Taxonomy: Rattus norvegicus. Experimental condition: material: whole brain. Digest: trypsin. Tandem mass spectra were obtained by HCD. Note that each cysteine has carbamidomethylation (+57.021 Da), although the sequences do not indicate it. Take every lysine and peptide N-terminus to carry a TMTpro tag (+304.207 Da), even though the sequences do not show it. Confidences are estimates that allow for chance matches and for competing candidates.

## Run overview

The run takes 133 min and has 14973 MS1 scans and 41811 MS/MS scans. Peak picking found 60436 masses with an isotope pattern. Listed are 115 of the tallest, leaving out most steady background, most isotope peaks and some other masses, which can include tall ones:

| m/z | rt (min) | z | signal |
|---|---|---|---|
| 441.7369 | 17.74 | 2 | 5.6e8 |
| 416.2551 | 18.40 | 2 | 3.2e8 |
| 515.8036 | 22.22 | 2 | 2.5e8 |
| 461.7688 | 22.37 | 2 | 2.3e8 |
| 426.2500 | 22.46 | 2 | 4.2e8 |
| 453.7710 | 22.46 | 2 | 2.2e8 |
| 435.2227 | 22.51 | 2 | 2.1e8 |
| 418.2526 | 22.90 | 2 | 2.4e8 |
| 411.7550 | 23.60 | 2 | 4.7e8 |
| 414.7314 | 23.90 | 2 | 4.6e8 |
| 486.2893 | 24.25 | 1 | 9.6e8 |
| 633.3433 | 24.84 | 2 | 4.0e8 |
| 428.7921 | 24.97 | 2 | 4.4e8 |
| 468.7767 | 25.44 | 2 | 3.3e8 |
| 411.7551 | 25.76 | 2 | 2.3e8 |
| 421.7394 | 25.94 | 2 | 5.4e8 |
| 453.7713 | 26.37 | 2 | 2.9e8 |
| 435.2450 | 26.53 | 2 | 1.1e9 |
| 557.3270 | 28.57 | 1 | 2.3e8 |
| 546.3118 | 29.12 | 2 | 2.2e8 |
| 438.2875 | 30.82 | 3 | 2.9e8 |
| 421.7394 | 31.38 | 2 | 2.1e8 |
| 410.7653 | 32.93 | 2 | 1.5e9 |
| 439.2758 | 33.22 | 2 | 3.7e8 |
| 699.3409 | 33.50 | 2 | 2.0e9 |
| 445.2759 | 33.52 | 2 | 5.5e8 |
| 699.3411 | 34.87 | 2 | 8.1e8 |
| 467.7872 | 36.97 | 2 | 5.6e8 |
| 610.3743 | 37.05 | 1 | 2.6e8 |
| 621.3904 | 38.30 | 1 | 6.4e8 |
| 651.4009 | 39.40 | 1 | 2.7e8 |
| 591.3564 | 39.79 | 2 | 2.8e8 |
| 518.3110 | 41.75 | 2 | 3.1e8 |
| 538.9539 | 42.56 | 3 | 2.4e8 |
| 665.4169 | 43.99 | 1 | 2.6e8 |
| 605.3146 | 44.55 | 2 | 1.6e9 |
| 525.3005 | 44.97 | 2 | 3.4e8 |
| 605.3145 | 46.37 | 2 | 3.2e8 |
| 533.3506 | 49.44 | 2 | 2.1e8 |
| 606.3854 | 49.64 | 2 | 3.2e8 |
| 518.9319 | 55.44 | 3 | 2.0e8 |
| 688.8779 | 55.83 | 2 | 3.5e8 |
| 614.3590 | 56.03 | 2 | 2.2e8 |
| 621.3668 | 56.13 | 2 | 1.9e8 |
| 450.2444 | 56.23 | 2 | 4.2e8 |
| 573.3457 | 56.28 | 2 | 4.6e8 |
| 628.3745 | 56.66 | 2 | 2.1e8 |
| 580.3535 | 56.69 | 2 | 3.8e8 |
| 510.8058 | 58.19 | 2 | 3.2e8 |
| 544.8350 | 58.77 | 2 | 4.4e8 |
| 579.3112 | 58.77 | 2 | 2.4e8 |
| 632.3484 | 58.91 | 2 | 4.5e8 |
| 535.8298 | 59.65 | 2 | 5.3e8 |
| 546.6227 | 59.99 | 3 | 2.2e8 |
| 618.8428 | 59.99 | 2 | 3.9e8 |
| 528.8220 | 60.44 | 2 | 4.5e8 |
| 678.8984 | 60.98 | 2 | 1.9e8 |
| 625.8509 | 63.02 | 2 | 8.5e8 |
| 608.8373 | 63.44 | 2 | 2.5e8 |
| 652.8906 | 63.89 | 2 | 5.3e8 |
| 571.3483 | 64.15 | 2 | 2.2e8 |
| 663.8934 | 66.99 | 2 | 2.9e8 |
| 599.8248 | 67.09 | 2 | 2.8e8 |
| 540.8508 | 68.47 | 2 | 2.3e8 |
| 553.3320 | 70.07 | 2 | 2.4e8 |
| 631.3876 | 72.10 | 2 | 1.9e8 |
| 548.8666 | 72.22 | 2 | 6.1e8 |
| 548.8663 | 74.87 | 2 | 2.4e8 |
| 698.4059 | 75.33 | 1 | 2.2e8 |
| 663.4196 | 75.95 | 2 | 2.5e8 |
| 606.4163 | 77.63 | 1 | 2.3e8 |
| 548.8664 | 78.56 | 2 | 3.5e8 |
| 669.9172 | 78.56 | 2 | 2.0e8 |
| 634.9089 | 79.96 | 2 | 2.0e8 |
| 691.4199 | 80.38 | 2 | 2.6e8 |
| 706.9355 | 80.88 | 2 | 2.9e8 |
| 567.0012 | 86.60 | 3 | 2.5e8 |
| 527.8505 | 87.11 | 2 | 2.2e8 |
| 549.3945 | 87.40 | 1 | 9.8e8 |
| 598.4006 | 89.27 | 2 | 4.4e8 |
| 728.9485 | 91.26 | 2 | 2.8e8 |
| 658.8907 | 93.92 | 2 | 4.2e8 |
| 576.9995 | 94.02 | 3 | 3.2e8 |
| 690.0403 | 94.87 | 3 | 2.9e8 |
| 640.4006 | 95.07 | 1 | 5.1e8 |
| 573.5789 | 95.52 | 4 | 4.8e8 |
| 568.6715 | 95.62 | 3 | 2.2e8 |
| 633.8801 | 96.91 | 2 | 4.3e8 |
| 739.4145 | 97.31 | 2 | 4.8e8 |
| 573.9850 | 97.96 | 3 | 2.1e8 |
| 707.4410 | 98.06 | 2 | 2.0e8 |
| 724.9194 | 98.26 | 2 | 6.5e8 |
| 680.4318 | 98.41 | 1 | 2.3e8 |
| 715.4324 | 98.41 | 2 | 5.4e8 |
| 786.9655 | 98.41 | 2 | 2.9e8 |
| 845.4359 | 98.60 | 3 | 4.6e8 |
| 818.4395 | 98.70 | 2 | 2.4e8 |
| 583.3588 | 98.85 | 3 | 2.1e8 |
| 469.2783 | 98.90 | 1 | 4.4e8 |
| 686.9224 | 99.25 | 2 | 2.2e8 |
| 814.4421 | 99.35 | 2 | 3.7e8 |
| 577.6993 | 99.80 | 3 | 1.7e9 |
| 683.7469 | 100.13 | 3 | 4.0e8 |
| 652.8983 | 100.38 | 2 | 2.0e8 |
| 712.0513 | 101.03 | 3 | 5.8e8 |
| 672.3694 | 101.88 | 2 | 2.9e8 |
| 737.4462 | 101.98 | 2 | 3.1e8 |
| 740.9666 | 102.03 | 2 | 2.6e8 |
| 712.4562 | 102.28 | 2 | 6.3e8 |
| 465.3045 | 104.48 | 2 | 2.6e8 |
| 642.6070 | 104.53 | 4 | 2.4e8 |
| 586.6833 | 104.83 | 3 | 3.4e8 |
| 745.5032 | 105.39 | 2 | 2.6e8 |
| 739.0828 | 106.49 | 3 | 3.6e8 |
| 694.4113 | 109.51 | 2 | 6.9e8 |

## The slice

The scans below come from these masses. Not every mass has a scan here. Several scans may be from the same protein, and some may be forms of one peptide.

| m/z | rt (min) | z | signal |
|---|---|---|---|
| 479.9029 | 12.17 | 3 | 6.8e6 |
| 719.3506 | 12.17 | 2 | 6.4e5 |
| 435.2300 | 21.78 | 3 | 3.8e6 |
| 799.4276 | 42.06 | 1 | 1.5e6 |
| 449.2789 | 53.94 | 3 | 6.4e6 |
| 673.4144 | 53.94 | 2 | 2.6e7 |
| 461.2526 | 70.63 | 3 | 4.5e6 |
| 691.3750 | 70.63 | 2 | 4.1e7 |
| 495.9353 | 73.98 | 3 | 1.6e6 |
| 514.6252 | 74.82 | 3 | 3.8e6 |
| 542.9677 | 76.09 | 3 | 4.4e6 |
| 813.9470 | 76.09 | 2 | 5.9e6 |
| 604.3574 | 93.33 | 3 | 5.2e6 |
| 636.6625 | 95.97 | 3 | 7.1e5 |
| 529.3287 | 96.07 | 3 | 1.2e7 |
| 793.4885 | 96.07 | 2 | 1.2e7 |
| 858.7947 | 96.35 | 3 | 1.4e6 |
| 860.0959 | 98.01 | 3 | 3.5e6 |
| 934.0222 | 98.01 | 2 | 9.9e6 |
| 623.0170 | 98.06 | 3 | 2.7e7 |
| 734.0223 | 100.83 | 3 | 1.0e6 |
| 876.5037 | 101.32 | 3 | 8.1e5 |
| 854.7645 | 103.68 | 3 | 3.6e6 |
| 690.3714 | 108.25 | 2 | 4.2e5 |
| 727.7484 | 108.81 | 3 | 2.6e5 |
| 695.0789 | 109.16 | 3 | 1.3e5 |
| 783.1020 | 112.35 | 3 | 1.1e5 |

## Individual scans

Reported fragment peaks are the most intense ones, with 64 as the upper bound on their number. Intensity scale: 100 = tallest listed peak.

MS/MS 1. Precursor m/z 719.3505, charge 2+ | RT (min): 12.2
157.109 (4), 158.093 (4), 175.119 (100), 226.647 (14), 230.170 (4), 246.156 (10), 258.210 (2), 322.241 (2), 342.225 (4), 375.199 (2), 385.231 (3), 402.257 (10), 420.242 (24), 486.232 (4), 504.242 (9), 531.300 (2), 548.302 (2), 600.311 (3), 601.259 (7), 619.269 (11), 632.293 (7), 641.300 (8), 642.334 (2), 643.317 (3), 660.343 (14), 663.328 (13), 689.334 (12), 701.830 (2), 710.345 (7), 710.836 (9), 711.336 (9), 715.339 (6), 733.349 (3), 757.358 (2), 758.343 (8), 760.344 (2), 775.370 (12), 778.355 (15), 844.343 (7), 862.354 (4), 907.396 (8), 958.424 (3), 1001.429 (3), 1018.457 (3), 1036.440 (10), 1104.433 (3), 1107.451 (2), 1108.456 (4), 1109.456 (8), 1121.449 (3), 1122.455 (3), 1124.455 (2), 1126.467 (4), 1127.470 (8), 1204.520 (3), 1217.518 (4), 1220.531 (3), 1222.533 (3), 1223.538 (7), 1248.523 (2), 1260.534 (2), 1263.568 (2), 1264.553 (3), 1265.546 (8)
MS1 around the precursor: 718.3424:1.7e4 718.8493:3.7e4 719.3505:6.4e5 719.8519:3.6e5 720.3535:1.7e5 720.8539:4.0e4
Assignments: [(175.119, "y1"), (402.257, "y3"), (531.300, "y4"), (660.343, "y5"), (775.370, "y6"), (1018.457, "y8"), (420.242, "b1"), (548.302, "b2"), (663.328, "b3"), (778.355, "b4"), (907.396, "b5"), (1036.440, "b6"), (1263.568, "b8"), (632.293, "b8 2+"), (157.109, "y1-H2O"), (158.093, "y1-NH3"), (385.231, "y3-NH3"), (642.334, "y5-H2O"), (643.317, "y5-NH3"), (757.358, "y6-H2O"), (758.343, "y6-NH3"), (1001.429, "y8-NH3"), (760.344, "b4-H2O"), (710.345, "p-H2O 2+"), (710.836, "p-NH3 2+"), (486.232, "EEAR internal"), (711.336, "p-NH3 2+ isotope")]
Match: DQDDEEARR
Match confidence: 99%
From: Sodium/calcium exchanger 1 (Slc8a1, Q01728)

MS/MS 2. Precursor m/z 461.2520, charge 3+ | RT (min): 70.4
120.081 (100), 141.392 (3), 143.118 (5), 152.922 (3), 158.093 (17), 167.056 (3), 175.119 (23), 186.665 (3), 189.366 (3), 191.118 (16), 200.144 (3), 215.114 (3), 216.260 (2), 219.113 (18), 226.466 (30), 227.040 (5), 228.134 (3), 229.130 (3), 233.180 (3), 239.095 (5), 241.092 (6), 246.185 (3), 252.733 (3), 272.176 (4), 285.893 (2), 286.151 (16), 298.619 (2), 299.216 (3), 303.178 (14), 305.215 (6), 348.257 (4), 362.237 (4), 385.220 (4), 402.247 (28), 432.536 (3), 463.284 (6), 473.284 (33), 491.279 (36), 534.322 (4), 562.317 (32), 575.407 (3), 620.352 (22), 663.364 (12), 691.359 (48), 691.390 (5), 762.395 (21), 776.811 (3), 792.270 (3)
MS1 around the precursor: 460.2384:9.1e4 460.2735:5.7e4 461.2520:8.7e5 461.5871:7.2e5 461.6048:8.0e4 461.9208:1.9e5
Assignments: [(175.119, "y1"), (303.178, "y3"), (402.247, "y4"), (473.284, "y5"), (620.352, "y6"), (691.390, "y7"), (362.237, "b1"), (491.279, "b2"), (562.317, "b3"), (691.359, "b4"), (762.395, "b5"), (158.093, "y1-NH3"), (229.130, "y2-NH3"), (286.151, "y3-NH3"), (385.220, "y4-NH3"), (463.284, "a2"), (534.322, "a3"), (663.364, "a4"), (191.118, "AF-CO internal"), (219.113, "AF internal"), (228.134, "AVG internal"), (120.081, "imm(F)"), (305.215, "whole tag")]
Match: GEAEAFAVGAR
Match confidence: 99%
From: Flotillin-1 (Flot1, Q9Z1E1)

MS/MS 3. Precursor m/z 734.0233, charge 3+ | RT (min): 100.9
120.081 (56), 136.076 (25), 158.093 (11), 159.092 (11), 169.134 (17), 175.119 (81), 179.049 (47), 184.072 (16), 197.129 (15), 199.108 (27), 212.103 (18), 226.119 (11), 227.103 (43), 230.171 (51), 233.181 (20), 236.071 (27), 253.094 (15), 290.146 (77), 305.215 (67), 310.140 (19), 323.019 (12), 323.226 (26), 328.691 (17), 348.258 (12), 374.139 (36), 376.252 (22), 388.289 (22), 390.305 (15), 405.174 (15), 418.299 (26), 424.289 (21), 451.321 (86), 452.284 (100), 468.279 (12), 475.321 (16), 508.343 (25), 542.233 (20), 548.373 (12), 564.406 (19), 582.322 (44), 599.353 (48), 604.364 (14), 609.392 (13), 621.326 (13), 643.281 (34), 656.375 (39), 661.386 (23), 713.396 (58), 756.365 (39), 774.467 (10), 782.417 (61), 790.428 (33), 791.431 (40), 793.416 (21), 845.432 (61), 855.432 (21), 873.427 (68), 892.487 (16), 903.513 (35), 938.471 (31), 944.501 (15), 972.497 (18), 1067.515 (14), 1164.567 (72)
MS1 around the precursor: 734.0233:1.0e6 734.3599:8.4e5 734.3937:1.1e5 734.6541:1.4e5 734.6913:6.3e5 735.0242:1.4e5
Assignments: [(175.119, "y1"), (290.146, "y2"), (405.174, "y3"), (542.233, "y4"), (643.281, "y5"), (756.365, "y6"), (855.432, "y7"), (452.284, "b1"), (599.353, "b2"), (656.375, "b3"), (713.396, "b4"), (873.427, "b5"), (972.497, "b6"), (158.093, "y1-NH3"), (938.471, "y8-CH4SO"), (1067.515, "y9-CH4SO"), (1164.567, "y10-CH4SO"), (424.289, "a1"), (845.432, "a5"), (944.501, "a6"), (374.139, "PEM(+15.99) internal"), (120.081, "imm(F)"), (305.215, "whole tag")]
Match: FFGGCVPEM(+15.99)VLTHDDR
Match confidence: 99%
From: Methionine--tRNA ligase, cytoplasmic (Mars1, D3Z941)

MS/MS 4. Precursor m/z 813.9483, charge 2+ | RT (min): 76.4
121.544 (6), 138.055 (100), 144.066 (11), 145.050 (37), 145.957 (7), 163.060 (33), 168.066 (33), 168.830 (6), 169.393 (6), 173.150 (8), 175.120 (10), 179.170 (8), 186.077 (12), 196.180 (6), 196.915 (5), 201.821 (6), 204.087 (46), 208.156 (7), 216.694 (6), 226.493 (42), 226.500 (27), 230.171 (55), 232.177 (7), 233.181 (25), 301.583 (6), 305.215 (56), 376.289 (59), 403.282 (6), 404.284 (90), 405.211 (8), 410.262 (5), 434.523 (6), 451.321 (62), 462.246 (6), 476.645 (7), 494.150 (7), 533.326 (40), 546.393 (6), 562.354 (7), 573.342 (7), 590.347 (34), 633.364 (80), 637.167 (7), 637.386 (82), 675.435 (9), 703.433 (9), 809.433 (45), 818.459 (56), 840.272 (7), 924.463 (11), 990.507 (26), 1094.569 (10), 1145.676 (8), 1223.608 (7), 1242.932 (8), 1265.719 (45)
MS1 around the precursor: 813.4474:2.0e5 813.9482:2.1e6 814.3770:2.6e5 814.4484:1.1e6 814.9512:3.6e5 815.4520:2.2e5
Assignments: [(451.321, "y1"), (637.386, "y3"), (809.433, "y5"), (924.463, "y6"), (1094.569, "y8"), (1223.608, "y9"), (404.284, "b1"), (533.326, "b2"), (590.347, "b3"), (703.433, "b4"), (818.459, "b5"), (990.507, "b7"), (376.289, "a1"), (562.354, "a3"), (675.435, "a4"), (305.215, "whole tag")]
Match: VEGLDGDGEK
Match confidence: 99%
From: Alpha-2-macroglobulin receptor-associated protein (Lrpap1, Q99068)

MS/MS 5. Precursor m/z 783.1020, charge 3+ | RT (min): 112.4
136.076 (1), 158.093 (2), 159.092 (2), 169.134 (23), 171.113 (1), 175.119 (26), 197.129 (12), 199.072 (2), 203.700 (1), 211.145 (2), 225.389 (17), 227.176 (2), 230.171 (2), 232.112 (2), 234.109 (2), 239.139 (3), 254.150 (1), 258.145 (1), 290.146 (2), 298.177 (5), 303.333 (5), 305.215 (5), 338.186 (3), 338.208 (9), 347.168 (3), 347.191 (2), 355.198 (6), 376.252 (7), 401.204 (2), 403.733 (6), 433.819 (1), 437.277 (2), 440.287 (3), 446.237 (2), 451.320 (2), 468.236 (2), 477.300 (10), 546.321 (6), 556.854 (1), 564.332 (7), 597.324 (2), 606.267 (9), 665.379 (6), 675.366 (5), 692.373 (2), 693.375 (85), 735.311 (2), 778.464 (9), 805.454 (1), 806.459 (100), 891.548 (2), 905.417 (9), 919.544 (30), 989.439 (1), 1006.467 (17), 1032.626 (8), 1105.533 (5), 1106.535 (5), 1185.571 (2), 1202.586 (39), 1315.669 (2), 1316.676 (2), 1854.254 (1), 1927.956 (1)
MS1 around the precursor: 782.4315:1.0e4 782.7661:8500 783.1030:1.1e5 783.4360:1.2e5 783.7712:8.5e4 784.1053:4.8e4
Assignments: [(175.119, "y1"), (290.146, "y2"), (347.168, "y3"), (446.237, "y4"), (606.267, "y5"), (735.311, "y6"), (905.417, "y8"), (1006.467, "y9"), (1105.533, "y10"), (1202.586, "y11"), (1315.669, "y12"), (376.252, "b1"), (477.300, "b2"), (564.332, "b3"), (693.375, "b4"), (806.459, "b5"), (919.544, "b6"), (1032.626, "b7"), (158.093, "y1-NH3"), (989.439, "y9-NH3"), (546.321, "b3-H2O"), (675.366, "b4-H2O"), (665.379, "a4"), (778.464, "a5"), (891.548, "a6"), (169.134, "PV-CO internal"), (171.113, "GL internal"), (197.129, "PV internal"), (211.145, "LP internal"), (227.176, "LI internal"), (258.145, "VTG internal"), (298.177, "PVT internal"), (355.198, "PVTG internal"), (401.204, "TGLE internal"), (597.324, "PVTGLE internal"), (305.215, "whole tag"), (1106.535, "y10 isotope"), (1316.676, "y12 isotope")]
Match: ATSELILLPVTGLECVGDR
Match confidence: 99%
From: tRNA (34-2'-O)-methyltransferase regulator WDR6 (Wdr6, Q5XFW6)

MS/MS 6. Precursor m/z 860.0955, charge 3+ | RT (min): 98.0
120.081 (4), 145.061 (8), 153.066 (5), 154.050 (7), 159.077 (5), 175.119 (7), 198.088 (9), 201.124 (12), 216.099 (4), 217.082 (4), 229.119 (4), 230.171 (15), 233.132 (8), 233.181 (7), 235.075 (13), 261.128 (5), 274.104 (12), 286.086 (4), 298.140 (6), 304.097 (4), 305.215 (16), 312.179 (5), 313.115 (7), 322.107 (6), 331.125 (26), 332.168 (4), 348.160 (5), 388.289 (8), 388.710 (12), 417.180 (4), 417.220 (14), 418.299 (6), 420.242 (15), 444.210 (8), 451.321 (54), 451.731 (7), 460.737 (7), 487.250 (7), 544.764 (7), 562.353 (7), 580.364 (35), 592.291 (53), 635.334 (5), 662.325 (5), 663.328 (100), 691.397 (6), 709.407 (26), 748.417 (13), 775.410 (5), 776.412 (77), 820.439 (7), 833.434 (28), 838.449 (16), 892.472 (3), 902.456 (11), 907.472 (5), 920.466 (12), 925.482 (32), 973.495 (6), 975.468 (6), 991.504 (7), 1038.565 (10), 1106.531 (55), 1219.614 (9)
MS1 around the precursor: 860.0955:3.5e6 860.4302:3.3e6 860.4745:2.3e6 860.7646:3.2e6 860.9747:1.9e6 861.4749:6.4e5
Assignments: [(451.321, "y1"), (580.364, "y2"), (709.407, "y3"), (838.449, "y4"), (925.482, "y5"), (1038.565, "y6"), (420.242, "b1"), (592.291, "b3"), (663.328, "b4"), (776.412, "b5"), (833.434, "b6"), (920.466, "b7"), (991.504, "b8"), (1106.531, "b9"), (1219.614, "b10"), (562.353, "y2-H2O"), (691.397, "y3-H2O"), (820.439, "y4-H2O"), (907.472, "y5-H2O"), (902.456, "b7-H2O"), (973.495, "b8-H2O"), (635.334, "a4"), (748.417, "a5"), (892.472, "a7"), (145.061, "GS internal"), (159.077, "SA internal"), (198.088, "GSA-H2O internal"), (201.124, "LS internal"), (216.099, "GSA internal"), (217.082, "SE internal"), (229.119, "DL internal"), (233.132, "M(+15.99)L-CO internal"), (235.075, "SM(+15.99) internal"), (261.128, "M(+15.99)L internal"), (274.104, "SAD internal"), (304.097, "SSM(+15.99)-H2O internal"), (322.107, "SSM(+15.99) internal"), (331.125, "GSAD internal"), (348.160, "SM(+15.99)L internal"), (305.215, "whole tag")]
Match: DGDAIGSADLSSM(+15.99)LSEEEK
Match confidence: 99%
From: TPD52 like 1 (Tpd52l1, A0A8I6G8U7)

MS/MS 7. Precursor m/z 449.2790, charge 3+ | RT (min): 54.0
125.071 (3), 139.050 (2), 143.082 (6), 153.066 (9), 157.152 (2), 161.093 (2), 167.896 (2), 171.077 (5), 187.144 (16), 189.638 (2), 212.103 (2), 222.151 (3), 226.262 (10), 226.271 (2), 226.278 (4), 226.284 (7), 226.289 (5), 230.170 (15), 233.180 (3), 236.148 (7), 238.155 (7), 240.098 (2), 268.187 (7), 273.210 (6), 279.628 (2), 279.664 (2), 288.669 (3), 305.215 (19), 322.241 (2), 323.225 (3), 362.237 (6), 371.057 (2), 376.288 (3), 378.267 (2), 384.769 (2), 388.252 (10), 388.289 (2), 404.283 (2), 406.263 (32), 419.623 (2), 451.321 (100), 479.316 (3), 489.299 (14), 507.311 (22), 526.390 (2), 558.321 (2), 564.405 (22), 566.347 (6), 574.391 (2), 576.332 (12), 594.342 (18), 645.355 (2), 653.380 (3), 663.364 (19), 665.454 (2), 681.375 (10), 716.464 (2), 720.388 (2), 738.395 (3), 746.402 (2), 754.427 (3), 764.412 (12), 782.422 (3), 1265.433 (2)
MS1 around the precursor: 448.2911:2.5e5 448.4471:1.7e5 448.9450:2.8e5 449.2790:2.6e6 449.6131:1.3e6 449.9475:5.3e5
Assignments: [(451.321, "y1"), (564.405, "y2"), (665.454, "y3"), (406.263, "b1"), (507.311, "b2"), (594.342, "b3"), (681.375, "b4"), (782.422, "b5"), (489.299, "b2-H2O"), (576.332, "b3-H2O"), (663.364, "b4-H2O"), (764.412, "b5-H2O"), (378.267, "a1"), (479.316, "a2"), (566.347, "a3"), (653.380, "a4"), (754.427, "a5"), (305.215, "whole tag")]
Match: TTSSTLK
Match confidence: 85%
Also possible: TTSSTIK, 15%
These differ only by I and L, which have the same mass.
From: Phosphatidylinositol 4-phosphate 5-kinase type-1 gamma (Pip5k1c, Q5I6B8) (or a close relative)

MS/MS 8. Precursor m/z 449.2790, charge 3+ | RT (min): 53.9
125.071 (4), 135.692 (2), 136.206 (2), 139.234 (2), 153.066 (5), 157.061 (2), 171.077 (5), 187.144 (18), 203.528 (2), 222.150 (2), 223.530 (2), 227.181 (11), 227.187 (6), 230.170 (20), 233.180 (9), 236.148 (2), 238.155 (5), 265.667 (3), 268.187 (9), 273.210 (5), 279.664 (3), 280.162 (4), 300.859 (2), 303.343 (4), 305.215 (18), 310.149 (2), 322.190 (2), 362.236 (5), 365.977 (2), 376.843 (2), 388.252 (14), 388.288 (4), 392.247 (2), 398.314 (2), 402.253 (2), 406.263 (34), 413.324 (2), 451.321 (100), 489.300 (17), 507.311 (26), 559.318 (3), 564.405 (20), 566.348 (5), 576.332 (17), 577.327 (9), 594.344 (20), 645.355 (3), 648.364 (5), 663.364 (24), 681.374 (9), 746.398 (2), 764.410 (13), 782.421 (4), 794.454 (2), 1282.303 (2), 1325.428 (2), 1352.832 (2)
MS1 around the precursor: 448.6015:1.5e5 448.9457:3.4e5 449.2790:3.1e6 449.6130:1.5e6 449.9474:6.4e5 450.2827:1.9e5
The same precursor as scan 7 and at about the same time. The peaks in common include that scan's b1, b2, b3, b4, b5, y1 and y2.
Assignments: [(451.321, "y1"), (564.405, "y2"), (406.263, "b1"), (507.311, "b2"), (594.344, "b3"), (681.374, "b4"), (782.421, "b5"), (489.300, "b2-H2O"), (576.332, "b3-H2O"), (663.364, "b4-H2O"), (764.410, "b5-H2O"), (566.348, "a3"), (305.215, "whole tag")]
Match: TTSSTLK
Match confidence: 85%
Also possible: TTSSTIK, 15%
These differ only by I and L, which have the same mass.
From: Phosphatidylinositol 4-phosphate 5-kinase type-1 gamma (Pip5k1c, Q5I6B8) (or a close relative)

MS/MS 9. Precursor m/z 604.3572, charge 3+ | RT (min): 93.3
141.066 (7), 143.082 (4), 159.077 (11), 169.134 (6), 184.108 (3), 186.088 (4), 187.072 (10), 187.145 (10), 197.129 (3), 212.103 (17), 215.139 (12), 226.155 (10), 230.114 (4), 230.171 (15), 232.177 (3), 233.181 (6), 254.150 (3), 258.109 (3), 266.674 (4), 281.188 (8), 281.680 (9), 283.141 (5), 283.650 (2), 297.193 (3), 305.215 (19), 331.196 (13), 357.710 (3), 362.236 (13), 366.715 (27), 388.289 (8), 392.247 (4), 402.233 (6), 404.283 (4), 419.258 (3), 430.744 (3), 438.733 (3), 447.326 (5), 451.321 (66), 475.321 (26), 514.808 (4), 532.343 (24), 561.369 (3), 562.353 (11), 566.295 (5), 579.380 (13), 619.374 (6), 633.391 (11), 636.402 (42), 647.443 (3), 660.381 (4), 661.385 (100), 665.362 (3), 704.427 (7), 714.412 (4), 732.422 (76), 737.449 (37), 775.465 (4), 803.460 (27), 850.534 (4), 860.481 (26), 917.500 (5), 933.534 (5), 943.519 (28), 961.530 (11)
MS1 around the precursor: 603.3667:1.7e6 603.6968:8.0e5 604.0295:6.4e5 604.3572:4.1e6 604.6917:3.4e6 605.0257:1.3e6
Assignments: [(451.321, "y1"), (579.380, "y2"), (636.402, "y3"), (737.449, "y4"), (850.534, "y5"), (362.236, "b1"), (475.321, "b2"), (532.343, "b3"), (661.385, "b4"), (732.422, "b5"), (803.460, "b6"), (860.481, "b7"), (961.530, "b8"), (561.369, "y2-H2O"), (562.353, "y2-NH3"), (281.680, "y2-NH3 2+"), (619.374, "y3-NH3"), (714.412, "b5-H2O"), (943.519, "b8-H2O"), (447.326, "a2"), (633.391, "a4"), (704.427, "a5"), (775.465, "a6"), (933.534, "a8"), (141.066, "GT-H2O internal"), (143.082, "AA internal"), (159.077, "GT internal"), (186.088, "GQ internal"), (187.072, "GE internal"), (187.145, "TI-CO internal"), (197.129, "TI-H2O internal"), (212.103, "AGT-H2O internal"), (215.139, "TI internal"), (230.114, "AGT internal"), (258.109, "GEA internal"), (305.215, "whole tag")]
Match: GLGEAAGTITGQK
Match confidence: 99%
From: mRNA m(6)A methyltransferase (Mettl3, Q4V8G6)

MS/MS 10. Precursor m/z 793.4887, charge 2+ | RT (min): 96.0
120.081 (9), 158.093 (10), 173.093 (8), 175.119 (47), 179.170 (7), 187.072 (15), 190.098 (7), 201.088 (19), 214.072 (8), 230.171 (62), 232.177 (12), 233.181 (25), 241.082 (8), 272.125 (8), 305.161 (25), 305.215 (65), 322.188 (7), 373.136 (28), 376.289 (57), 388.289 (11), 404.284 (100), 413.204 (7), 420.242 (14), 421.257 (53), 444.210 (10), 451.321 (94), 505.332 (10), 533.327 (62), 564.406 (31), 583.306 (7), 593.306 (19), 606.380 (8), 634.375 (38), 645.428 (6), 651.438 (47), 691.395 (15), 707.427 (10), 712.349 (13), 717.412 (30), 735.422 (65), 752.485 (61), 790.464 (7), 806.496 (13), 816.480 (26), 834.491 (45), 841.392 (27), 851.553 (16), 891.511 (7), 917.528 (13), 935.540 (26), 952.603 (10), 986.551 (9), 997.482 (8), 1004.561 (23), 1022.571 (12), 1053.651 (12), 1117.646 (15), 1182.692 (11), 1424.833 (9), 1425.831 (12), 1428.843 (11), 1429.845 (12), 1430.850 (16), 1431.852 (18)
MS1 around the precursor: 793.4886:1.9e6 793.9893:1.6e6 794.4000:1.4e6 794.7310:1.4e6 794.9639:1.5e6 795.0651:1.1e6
Assignments: [(451.321, "y1"), (564.406, "y2"), (651.438, "y3"), (752.485, "y4"), (851.553, "y5"), (952.603, "y6"), (1053.651, "y7"), (1182.692, "y8"), (404.284, "b1"), (533.327, "b2"), (634.375, "b3"), (735.422, "b4"), (834.491, "b5"), (935.540, "b6"), (1022.571, "b7"), (717.412, "b4-H2O"), (816.480, "b5-H2O"), (917.528, "b6-H2O"), (1004.561, "b7-H2O"), (1117.646, "b8-H2O"), (376.289, "a1"), (505.332, "a2"), (606.380, "a3"), (707.427, "a4"), (806.496, "a5"), (305.215, "whole tag")]
Match: VETTVTSLK
Match confidence: 99%
From: TPD52 like 1 (Tpd52l1, A0A8I6G8U7)

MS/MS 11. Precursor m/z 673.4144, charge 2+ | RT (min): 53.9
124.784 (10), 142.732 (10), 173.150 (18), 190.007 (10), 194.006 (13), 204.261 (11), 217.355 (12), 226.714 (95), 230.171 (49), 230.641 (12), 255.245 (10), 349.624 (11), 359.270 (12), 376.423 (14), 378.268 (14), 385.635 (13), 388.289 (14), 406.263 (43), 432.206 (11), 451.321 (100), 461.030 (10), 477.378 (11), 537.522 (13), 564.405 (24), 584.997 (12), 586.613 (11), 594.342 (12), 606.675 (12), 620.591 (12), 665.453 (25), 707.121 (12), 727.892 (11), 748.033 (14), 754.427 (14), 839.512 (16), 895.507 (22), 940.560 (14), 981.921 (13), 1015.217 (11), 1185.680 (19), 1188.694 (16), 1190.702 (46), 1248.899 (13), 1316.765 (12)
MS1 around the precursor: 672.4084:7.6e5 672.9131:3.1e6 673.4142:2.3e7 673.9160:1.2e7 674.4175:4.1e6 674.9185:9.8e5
Same neutral mass as scan 7, in a different charge state and at about the same time. Recurring here: scan 7's b1, b3, y1, y2 and y3.
Assignments: [(451.321, "y1"), (564.405, "y2"), (665.453, "y3"), (839.512, "y5"), (940.560, "y6"), (406.263, "b1"), (594.342, "b3"), (895.507, "b6"), (378.268, "a1")]
Match: TTSSTLK
Match confidence: 85%
Also possible: TTSSTIK, 15%
These differ only by I and L, which have the same mass.
From: Phosphatidylinositol 4-phosphate 5-kinase type-1 gamma (Pip5k1c, Q5I6B8) (or a close relative)

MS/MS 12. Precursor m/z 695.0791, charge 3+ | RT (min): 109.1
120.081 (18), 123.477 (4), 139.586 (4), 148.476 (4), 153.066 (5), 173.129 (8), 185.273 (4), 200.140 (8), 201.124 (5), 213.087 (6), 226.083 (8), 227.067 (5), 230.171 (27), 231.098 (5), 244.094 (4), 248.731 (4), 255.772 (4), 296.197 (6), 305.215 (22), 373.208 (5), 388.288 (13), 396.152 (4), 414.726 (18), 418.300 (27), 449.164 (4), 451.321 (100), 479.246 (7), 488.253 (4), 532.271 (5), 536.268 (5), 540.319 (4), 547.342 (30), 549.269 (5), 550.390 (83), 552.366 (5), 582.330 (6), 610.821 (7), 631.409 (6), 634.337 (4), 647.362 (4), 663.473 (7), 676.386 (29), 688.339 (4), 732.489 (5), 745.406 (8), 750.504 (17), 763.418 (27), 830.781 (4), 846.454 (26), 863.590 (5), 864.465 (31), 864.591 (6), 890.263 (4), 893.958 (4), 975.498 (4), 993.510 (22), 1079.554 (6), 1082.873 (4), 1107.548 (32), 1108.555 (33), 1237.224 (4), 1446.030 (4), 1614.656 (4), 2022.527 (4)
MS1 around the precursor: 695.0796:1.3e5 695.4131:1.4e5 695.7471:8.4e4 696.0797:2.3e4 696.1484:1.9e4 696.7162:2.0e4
Assignments: [(451.321, "y1"), (550.390, "y2"), (663.473, "y3"), (750.504, "y4"), (863.590, "y5"), (418.300, "b1"), (547.342, "b2"), (676.386, "b3"), (763.418, "b4"), (864.465, "b5"), (993.510, "b6"), (1107.548, "b7"), (732.489, "y4-H2O"), (745.406, "b4-H2O"), (846.454, "b5-H2O"), (975.498, "b6-H2O"), (1079.554, "a7"), (173.129, "LS-CO internal"), (201.124, "LS internal"), (213.087, "TE-H2O internal"), (226.083, "EN-H2O internal"), (231.098, "TE internal"), (244.094, "EN internal"), (305.215, "whole tag"), (1108.555, "b7 isotope")]
Match: LEESTENILSIVK
Match confidence: 99%
From: Similar to regulatory factor X-associated protein (LOC499617, A6JVD9)

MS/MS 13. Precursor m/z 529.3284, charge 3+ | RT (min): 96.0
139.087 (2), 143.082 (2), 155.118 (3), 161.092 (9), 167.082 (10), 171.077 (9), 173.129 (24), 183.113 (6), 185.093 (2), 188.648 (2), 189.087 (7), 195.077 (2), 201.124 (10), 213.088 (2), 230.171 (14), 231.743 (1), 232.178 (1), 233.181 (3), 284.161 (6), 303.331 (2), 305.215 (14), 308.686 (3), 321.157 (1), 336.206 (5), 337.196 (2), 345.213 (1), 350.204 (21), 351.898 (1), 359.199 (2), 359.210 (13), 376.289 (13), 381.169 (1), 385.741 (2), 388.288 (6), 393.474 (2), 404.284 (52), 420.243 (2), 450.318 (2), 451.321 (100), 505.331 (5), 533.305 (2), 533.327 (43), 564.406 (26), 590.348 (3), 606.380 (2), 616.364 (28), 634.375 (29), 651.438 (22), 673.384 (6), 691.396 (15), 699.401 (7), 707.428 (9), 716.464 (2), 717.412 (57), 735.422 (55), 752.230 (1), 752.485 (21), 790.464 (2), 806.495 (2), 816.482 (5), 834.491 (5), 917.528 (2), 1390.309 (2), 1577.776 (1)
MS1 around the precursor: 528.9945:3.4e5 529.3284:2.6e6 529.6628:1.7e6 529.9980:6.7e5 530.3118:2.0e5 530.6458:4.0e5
The same neutral mass as scan 10, at another charge and at about the same time. Recurring here: scan 10's b2, b3, b4, b5, y1, y2, y3 and y4.
Assignments: [(451.321, "y1"), (564.406, "y2"), (651.438, "y3"), (752.485, "y4"), (404.284, "b1"), (533.327, "b2"), (634.375, "b3"), (735.422, "b4"), (834.491, "b5"), (616.364, "b3-H2O"), (717.412, "b4-H2O"), (816.482, "b5-H2O"), (917.528, "b6-H2O"), (376.289, "a1"), (505.331, "a2"), (606.380, "a3"), (707.428, "a4"), (806.495, "a5"), (161.092, "TS-CO internal"), (171.077, "TS-H2O internal"), (173.129, "TV-CO internal"), (183.113, "TV-H2O internal"), (189.087, "TS internal"), (201.124, "TV internal"), (305.215, "whole tag")]
Match: VETTVTSLK
Match confidence: 99%
From: TPD52 like 1 (Tpd52l1, A0A8I6G8U7)

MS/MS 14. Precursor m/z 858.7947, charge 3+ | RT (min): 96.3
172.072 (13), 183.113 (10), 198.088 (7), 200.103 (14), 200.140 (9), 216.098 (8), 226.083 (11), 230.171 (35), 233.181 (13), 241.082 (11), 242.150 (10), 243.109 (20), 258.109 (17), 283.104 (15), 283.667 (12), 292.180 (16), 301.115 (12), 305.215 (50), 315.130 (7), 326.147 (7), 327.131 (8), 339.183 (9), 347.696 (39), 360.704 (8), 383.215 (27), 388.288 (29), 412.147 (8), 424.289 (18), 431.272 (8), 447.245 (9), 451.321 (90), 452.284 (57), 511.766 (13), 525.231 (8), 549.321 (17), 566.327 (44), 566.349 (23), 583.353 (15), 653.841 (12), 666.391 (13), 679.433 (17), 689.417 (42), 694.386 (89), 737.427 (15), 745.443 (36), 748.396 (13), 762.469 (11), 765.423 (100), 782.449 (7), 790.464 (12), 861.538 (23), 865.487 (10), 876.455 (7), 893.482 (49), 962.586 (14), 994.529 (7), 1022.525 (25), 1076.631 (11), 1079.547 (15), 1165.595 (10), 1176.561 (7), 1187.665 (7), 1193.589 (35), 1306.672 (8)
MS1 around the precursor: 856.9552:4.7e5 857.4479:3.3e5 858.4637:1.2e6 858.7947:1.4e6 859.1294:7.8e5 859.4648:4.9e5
Assignments: [(451.321, "y1"), (566.349, "y2"), (679.433, "y3"), (452.284, "b1"), (566.327, "b2"), (694.386, "b3"), (765.423, "b4"), (893.482, "b5"), (1022.525, "b6"), (1079.547, "b7"), (1193.589, "b8"), (1306.672, "b9"), (549.321, "y2-NH3"), (762.469, "y4-CH4SO"), (861.538, "y5-CH4SO"), (962.586, "y6-CH4SO"), (1076.631, "y7-CH4SO"), (876.455, "b5-NH3"), (1176.561, "b8-NH3"), (424.289, "a1"), (666.391, "a3"), (737.427, "a4"), (865.487, "a5"), (994.529, "a6"), (1165.595, "a8"), (172.072, "GN internal"), (198.088, "NT-H2O internal"), (200.103, "QA internal"), (216.098, "NT internal"), (242.150, "IQ internal"), (243.109, "NQ internal"), (258.109, "QE internal"), (283.104, "EGN-H2O internal"), (301.115, "EGN internal"), (315.130, "QEG internal"), (305.215, "whole tag")]
Match: FNQAQEGNIQNTVM(+15.99)LDK
Match confidence: 90%
From: Signal transducer and activator of transcription 1 (Stat1, A0A0G2JX93)

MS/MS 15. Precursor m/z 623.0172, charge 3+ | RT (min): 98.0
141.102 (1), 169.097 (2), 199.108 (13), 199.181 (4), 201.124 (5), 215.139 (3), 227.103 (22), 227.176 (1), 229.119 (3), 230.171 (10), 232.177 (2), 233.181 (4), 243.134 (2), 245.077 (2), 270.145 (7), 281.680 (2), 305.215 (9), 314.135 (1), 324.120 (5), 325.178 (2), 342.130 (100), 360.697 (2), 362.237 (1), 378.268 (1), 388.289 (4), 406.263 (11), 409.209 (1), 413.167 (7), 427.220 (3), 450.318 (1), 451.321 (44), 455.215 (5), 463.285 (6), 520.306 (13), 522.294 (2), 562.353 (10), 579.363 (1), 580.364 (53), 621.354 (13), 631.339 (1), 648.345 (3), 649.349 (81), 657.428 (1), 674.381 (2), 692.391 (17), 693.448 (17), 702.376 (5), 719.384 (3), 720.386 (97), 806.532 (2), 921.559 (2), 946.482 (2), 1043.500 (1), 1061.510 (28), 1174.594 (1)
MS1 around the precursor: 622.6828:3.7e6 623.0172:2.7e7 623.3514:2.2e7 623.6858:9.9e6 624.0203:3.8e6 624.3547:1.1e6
Assignments: [(451.321, "y1"), (580.364, "y2"), (693.448, "y3"), (806.532, "y4"), (921.559, "y5"), (406.263, "b1"), (463.285, "b2"), (520.306, "b3"), (649.349, "b4"), (720.386, "b5"), (946.482, "b7"), (1061.510, "b8"), (1174.594, "b9"), (562.353, "y2-H2O"), (281.680, "y2-H2O 2+"), (631.339, "b4-H2O"), (702.376, "b5-H2O"), (1043.500, "b8-H2O"), (378.268, "a1"), (621.354, "a4"), (692.391, "a5"), (141.102, "AP-CO internal"), (169.097, "AP internal"), (199.108, "PE-CO internal"), (199.181, "LL-CO internal"), (201.124, "DL-CO internal"), (215.139, "LE-CO internal"), (227.103, "PE internal"), (227.176, "LL internal"), (229.119, "DL internal"), (243.134, "LE internal"), (245.077, "ED internal"), (324.120, "PED-H2O internal"), (342.130, "PED internal"), (413.167, "APED internal"), (455.215, "PEDL internal"), (305.215, "whole tag")]
Match: TGGEAPEDLLEK
Match confidence: 99%
From: Thimet oligopeptidase (Thop1, P24155)

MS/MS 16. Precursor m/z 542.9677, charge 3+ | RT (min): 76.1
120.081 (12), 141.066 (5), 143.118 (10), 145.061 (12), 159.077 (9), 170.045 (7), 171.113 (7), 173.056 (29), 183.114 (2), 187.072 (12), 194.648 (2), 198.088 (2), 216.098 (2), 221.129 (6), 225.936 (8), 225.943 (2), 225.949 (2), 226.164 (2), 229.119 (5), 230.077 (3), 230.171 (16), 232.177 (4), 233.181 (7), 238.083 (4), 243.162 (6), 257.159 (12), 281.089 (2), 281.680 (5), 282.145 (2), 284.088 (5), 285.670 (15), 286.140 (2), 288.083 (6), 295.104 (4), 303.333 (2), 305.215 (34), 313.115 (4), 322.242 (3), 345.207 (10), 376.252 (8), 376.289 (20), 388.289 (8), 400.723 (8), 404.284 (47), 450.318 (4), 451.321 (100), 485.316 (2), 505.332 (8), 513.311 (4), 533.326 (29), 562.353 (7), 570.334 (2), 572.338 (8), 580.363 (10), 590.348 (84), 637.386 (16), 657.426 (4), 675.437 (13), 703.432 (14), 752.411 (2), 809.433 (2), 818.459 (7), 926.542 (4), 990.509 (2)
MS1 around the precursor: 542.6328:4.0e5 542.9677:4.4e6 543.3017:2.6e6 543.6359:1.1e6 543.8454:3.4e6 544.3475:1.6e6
The same neutral mass as scan 4, in a different charge state and at about the same time. Shared peaks include scan 4's b2, b3, b4, b5, b7, y1, y3 and y5.
Assignments: [(451.321, "y1"), (226.164, "y1 2+"), (580.363, "y2"), (637.386, "y3"), (752.411, "y4"), (809.433, "y5"), (404.284, "b1"), (533.326, "b2"), (590.348, "b3"), (703.432, "b4"), (818.459, "b5"), (990.509, "b7"), (281.680, "y2-H2O 2+"), (572.338, "b3-H2O"), (376.289, "a1"), (505.332, "a2"), (562.353, "a3"), (675.437, "a4"), (143.118, "GL-CO internal"), (145.061, "DG-CO internal"), (159.077, "EG-CO internal"), (171.113, "GL internal"), (173.056, "DG internal"), (187.072, "EG internal"), (229.119, "LD internal"), (230.077, "GDG internal"), (286.140, "GLD internal"), (288.083, "DGD internal"), (305.215, "whole tag")]
Match: VEGLDGDGEK
Match confidence: 99%
From: Alpha-2-macroglobulin receptor-associated protein (Lrpap1, Q99068)

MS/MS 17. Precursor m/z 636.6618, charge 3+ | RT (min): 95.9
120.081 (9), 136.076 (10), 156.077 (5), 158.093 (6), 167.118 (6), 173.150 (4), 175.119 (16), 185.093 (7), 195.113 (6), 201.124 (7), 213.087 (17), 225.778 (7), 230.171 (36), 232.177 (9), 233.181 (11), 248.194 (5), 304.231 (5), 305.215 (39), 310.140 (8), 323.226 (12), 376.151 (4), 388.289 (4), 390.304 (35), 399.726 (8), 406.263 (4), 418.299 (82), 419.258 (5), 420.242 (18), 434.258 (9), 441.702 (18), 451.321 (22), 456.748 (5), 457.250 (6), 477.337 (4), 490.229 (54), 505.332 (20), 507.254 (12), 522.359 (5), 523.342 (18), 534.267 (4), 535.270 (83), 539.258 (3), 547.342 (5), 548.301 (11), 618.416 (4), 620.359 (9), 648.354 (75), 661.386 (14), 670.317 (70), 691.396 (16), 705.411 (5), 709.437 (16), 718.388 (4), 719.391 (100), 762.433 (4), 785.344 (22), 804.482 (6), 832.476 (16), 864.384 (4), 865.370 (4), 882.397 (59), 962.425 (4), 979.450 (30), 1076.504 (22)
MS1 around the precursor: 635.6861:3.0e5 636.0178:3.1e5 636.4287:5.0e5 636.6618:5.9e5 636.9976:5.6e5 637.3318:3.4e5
Assignments: [(175.119, "y1"), (507.254, "y5"), (670.317, "y6"), (785.344, "y7"), (882.397, "y8"), (441.702, "y8 2+"), (979.450, "y9"), (490.229, "y9 2+"), (1076.504, "y10"), (420.242, "b1"), (535.270, "b2"), (648.354, "b3"), (719.391, "b4"), (832.476, "b5"), (158.093, "y1-NH3"), (864.384, "y8-H2O"), (865.370, "y8-NH3"), (962.425, "y9-NH3"), (620.359, "a3"), (691.396, "a4"), (804.482, "a5"), (167.118, "PP-CO internal"), (185.093, "PD-CO internal"), (195.113, "PP internal"), (213.087, "PD internal"), (310.140, "PPD internal"), (376.151, "PDY internal"), (136.076, "imm(Y)"), (305.215, "whole tag")]
Match: DDLALPPPDYGTSSR
Match confidence: 99%
From: BAR/IMD domain-containing adapter protein 2 (Baiap2, Q6GMN2)

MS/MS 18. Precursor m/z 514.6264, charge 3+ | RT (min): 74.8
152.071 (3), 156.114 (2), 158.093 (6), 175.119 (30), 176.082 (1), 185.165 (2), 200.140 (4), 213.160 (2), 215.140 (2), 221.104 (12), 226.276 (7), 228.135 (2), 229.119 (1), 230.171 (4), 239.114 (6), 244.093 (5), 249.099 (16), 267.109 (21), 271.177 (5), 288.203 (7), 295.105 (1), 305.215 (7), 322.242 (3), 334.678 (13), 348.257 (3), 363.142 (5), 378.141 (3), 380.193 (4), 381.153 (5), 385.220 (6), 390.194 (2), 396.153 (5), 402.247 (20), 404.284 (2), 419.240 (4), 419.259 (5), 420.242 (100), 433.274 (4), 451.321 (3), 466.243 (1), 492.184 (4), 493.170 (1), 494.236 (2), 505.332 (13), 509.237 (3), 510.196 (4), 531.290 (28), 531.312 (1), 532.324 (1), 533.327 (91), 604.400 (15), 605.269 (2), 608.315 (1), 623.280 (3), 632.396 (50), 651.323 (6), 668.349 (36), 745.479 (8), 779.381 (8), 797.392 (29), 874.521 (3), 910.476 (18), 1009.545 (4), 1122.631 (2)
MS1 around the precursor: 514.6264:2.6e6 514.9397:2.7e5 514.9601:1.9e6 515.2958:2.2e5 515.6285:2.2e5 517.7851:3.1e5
Assignments: [(175.119, "y1"), (288.203, "y2"), (402.247, "y3"), (531.290, "y4"), (668.349, "y5"), (334.678, "y5 2+"), (797.392, "y6"), (910.476, "y7"), (1009.545, "y8"), (1122.631, "y9"), (420.242, "b1"), (533.327, "b2"), (632.396, "b3"), (745.479, "b4"), (874.521, "b5"), (158.093, "y1-NH3"), (271.177, "y2-NH3"), (385.220, "y3-NH3"), (651.323, "y5-NH3"), (779.381, "y6-H2O"), (390.194, "y6-H2O 2+"), (505.332, "a2"), (604.400, "a3"), (185.165, "LV-CO internal"), (200.140, "NL-CO internal"), (213.160, "LV internal"), (228.135, "NL internal"), (239.114, "EH-CO internal"), (244.093, "EN internal"), (249.099, "EH-H2O internal"), (267.109, "EH internal"), (363.142, "HEN-H2O internal"), (378.141, "EHE-H2O internal"), (380.193, "IEH internal"), (381.153, "HEN internal"), (396.153, "EHE internal"), (494.236, "HENL internal"), (509.237, "IEHE internal"), (510.196, "EHEN internal"), (305.215, "whole tag")]
Match: DLVIEHENLR
Match confidence: 99%
From: GRIP and coiled-coil domain-containing protein 2 (Gcc2, D3ZZL9)

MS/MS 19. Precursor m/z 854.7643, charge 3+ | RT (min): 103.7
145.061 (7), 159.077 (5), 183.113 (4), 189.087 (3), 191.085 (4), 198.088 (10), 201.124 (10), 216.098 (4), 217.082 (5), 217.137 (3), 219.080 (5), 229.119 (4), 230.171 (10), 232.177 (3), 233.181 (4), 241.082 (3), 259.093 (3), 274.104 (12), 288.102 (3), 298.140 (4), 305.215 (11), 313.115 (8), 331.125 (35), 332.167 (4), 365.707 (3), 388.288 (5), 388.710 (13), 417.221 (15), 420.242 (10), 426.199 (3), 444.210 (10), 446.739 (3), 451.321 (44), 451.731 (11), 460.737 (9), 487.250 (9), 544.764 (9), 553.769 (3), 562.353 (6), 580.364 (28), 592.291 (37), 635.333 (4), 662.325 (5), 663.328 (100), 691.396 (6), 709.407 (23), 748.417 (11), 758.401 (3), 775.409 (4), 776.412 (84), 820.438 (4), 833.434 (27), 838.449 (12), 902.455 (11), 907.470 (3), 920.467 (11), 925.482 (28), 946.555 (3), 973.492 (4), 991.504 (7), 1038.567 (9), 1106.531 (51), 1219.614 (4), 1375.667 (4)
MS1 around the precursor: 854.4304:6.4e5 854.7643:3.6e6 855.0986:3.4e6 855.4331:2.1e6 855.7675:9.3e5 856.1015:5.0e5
Relative to scan 6, the neutral mass is about 15.99 Da lighter. The peaks in common include scan 6's b9, b10, y1, y2, y3, y4, y5 and y6.
Assignments: [(451.321, "y1"), (580.364, "y2"), (709.407, "y3"), (838.449, "y4"), (925.482, "y5"), (1038.567, "y6"), (420.242, "b1"), (592.291, "b3"), (663.328, "b4"), (776.412, "b5"), (833.434, "b6"), (920.467, "b7"), (991.504, "b8"), (1106.531, "b9"), (1219.614, "b10"), (562.353, "y2-H2O"), (691.396, "y3-H2O"), (820.438, "y4-H2O"), (907.470, "y5-H2O"), (758.401, "b5-H2O"), (902.455, "b7-H2O"), (973.492, "b8-H2O"), (1375.667, "b12-H2O"), (635.333, "a4"), (748.417, "a5"), (145.061, "GS internal"), (159.077, "SA internal"), (183.113, "LS-H2O internal"), (189.087, "SE-CO internal"), (191.085, "SM-CO internal"), (198.088, "GSA-H2O internal"), (201.124, "LS internal"), (216.098, "GSA internal"), (217.082, "SE internal"), (219.080, "SM internal"), (229.119, "DL internal"), (241.082, "EE-H2O internal"), (259.093, "EE internal"), (274.104, "SAD internal"), (331.125, "GSAD internal"), (332.167, "SML internal"), (305.215, "whole tag")]
Match: DGDAIGSADLSSMLSEEEK
Match confidence: 99%
From: TPD52 like 1 (Tpd52l1, A0A8I6G8U7)

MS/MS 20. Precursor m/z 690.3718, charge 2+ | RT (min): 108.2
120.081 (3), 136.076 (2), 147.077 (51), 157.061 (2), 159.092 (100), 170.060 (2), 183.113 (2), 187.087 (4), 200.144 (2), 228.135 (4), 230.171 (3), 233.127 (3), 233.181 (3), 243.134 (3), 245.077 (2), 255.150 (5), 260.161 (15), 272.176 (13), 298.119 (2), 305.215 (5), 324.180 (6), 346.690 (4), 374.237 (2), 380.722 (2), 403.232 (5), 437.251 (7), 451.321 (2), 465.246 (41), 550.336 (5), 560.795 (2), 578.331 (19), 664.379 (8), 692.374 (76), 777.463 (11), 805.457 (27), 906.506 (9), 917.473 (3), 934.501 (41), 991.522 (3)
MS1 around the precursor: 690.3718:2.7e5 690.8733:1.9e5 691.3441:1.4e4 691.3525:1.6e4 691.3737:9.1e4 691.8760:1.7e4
Assignments: [(147.077, "y1"), (260.161, "y2"), (465.246, "b1"), (578.331, "b2"), (692.374, "b3"), (805.457, "b4"), (934.501, "b5"), (243.134, "y2-NH3"), (917.473, "b5-NH3"), (437.251, "a1"), (550.336, "a2"), (664.379, "a3"), (777.463, "a4"), (906.506, "a5"), (228.135, "LN internal"), (159.092, "imm(W)"), (305.215, "whole tag")]
Match: CLNIEWIQ
Match confidence: 99%
From: Prolyl endopeptidase (Prep, O70196)

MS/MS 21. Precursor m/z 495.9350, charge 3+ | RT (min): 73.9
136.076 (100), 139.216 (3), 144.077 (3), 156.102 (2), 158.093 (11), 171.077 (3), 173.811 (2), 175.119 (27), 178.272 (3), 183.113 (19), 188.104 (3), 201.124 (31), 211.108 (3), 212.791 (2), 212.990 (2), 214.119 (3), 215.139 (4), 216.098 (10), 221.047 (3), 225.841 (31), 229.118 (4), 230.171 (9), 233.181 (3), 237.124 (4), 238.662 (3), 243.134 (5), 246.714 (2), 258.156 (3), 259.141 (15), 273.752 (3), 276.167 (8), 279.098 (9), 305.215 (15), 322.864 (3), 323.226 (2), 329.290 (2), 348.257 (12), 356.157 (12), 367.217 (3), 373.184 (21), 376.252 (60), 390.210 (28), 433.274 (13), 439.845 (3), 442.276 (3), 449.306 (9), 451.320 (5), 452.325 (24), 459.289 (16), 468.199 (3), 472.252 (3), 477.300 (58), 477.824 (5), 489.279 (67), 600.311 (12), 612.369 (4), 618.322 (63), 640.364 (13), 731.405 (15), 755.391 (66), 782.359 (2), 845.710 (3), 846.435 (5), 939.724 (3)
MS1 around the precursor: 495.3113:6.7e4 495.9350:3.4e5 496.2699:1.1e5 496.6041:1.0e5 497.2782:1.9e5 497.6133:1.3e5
Assignments: [(175.119, "y1"), (276.167, "y2"), (390.210, "y3"), (489.279, "y4"), (618.322, "y5"), (731.405, "y6"), (846.435, "y7"), (376.252, "b1"), (477.300, "b2"), (640.364, "b3"), (755.391, "b4"), (158.093, "y1-NH3"), (258.156, "y2-H2O"), (259.141, "y2-NH3"), (373.184, "y3-NH3"), (472.252, "y4-NH3"), (600.311, "y5-H2O"), (459.289, "b2-H2O"), (348.257, "a1"), (449.306, "a2"), (612.369, "a3"), (188.104, "NT-CO internal"), (201.124, "DI-CO internal"), (214.119, "VN internal"), (215.139, "IE-CO internal"), (216.098, "NT internal"), (229.118, "DI internal"), (243.134, "IE internal"), (279.098, "YD internal"), (136.076, "imm(Y)"), (305.215, "whole tag")]
Match: ATYDIEVNTR
Match confidence: 99%
From: Flotillin-1 (Flot1, Q9Z1E1)

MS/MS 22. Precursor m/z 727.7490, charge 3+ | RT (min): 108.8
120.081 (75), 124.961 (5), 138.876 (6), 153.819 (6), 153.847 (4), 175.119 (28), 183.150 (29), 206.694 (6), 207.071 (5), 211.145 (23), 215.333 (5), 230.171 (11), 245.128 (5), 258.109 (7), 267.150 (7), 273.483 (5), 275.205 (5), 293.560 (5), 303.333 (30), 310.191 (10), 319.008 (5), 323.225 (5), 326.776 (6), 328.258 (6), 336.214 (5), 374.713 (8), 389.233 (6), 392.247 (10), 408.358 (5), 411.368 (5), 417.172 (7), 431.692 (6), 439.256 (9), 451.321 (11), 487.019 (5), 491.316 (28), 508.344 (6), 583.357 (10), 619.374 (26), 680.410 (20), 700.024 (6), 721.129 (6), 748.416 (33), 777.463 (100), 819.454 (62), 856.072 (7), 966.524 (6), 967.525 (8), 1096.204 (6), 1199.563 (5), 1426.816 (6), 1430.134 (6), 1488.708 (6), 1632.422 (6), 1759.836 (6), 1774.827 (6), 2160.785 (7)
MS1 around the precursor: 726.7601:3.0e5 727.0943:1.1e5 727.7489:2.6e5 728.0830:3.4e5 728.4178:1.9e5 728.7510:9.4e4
Assignments: [(175.119, "y1"), (583.357, "y5"), (680.410, "y6"), (777.463, "y7"), (389.233, "y7 2+"), (392.247, "b1"), (491.316, "b2"), (619.374, "b3"), (748.416, "b4"), (819.454, "b5"), (966.524, "b6"), (183.150, "PL-CO internal"), (211.145, "PL internal"), (245.128, "FP internal"), (258.109, "QE internal"), (439.256, "PLLD internal"), (120.081, "imm(F)")]
Match: SVQEAFPLLDPPPPITR
Match confidence: 99%
From: Nitric oxide synthase 1 adaptor protein (C13h1orf226, A0ABK0M3C2)

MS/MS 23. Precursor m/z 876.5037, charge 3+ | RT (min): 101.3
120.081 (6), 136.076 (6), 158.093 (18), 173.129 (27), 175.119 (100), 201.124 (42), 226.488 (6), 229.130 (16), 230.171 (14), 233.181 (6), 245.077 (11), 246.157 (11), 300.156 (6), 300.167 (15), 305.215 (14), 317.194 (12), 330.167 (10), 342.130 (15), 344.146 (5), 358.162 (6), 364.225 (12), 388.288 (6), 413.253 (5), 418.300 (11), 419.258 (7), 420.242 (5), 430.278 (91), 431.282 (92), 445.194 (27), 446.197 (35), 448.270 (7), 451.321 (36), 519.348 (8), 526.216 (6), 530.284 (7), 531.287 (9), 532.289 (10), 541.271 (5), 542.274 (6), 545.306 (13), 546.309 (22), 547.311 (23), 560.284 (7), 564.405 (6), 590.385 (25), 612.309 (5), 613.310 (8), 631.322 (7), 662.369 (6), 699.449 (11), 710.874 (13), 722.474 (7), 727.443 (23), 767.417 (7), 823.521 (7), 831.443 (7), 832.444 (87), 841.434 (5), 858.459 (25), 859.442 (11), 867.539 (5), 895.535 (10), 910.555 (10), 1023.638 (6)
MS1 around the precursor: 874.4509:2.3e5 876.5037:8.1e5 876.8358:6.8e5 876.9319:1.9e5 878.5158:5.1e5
Assignments: [(451.321, "y1"), (564.405, "y2"), (722.474, "y4"), (823.521, "y5"), (910.555, "y6"), (1023.638, "y7"), (418.300, "b1"), (519.348, "b2"), (590.385, "b3"), (727.443, "b4"), (364.225, "b4 2+"), (895.535, "b6"), (448.270, "b6 2+"), (710.874, "b11 2+"), (767.417, "b12 2+"), (699.449, "a4"), (867.539, "a6"), (305.215, "whole tag")]
Match: LTAHPAPSPEDLALSTGTIK
Match confidence: 99%
From: Murinoglobulin-2 (Mug2, Q6IE52)

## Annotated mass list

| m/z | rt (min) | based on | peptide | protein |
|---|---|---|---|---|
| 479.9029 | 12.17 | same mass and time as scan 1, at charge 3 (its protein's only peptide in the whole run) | DQDDEEARR | Slc8a1 (rests on one peptide) |
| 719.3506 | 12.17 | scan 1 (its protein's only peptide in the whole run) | DQDDEEARR | Slc8a1 (rests on one peptide) |
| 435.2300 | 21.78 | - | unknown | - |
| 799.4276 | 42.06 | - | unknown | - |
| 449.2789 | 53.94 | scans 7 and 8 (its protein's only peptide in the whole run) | TTSSTLK | Pip5k1c (or a close relative) (rests on one peptide) |
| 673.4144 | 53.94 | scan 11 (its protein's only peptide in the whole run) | TTSSTLK | Pip5k1c (or a close relative) (rests on one peptide) |
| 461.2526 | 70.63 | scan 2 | GEAEAFAVGAR | Flot1 |
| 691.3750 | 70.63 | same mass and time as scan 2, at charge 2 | GEAEAFAVGAR | Flot1 |
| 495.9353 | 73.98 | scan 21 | ATYDIEVNTR | Flot1 |
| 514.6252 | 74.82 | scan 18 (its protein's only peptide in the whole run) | DLVIEHENLR | Gcc2 (rests on one peptide) |
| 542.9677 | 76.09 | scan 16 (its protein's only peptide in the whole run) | VEGLDGDGEK | Lrpap1 (rests on one peptide) |
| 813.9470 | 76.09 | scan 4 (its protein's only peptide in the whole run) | VEGLDGDGEK | Lrpap1 (rests on one peptide) |
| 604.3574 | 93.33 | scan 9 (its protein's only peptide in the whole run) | GLGEAAGTITGQK | Mettl3 (rests on one peptide) |
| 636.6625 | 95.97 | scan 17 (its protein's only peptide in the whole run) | DDLALPPPDYGTSSR | Baiap2 (rests on one peptide) |
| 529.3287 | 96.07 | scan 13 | VETTVTSLK | Tpd52l1 |
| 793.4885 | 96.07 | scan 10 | VETTVTSLK | Tpd52l1 |
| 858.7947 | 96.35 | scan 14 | FNQAQEGNIQNTVM(+15.99)LDK | Stat1 |
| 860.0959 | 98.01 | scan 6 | DGDAIGSADLSSM(+15.99)LSEEEK | Tpd52l1 |
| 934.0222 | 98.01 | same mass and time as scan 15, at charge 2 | TGGEAPEDLLEK | Thop1 |
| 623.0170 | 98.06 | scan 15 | TGGEAPEDLLEK | Thop1 |
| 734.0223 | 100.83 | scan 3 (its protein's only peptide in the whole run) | FFGGCVPEM(+15.99)VLTHDDR | Mars1 (rests on one peptide) |
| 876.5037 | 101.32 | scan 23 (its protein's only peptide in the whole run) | LTAHPAPSPEDLALSTGTIK | Mug2 (rests on one peptide) |
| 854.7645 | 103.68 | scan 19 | DGDAIGSADLSSMLSEEEK | Tpd52l1 |
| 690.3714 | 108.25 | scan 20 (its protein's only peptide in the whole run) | CLNIEWIQ | Prep (rests on one peptide) |
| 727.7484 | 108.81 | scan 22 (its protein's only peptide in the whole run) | SVQEAFPLLDPPPPITR | C13h1orf226 (rests on one peptide) |
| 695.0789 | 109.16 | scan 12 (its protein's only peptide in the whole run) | LEESTENILSIVK | Similar to regulatory factor X-associated protein (A6JVD9) (rests on one peptide) |
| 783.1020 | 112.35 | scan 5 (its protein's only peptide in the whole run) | ATSELILLPVTGLECVGDR | Wdr6 (rests on one peptide) |

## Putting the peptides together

- Scans 2 and 21: 2 peptides of Flotillin-1 (Flot1, Q9Z1E1). These scans cover residues 221-230 and 320-330 of its 428 residues.
- Scans 6, 10, 13 and 19: 2 peptides of TPD52 like 1 (Tpd52l1, A0A8I6G8U7). These scans cover residues 18-36 and 159-167 of its 209 residues.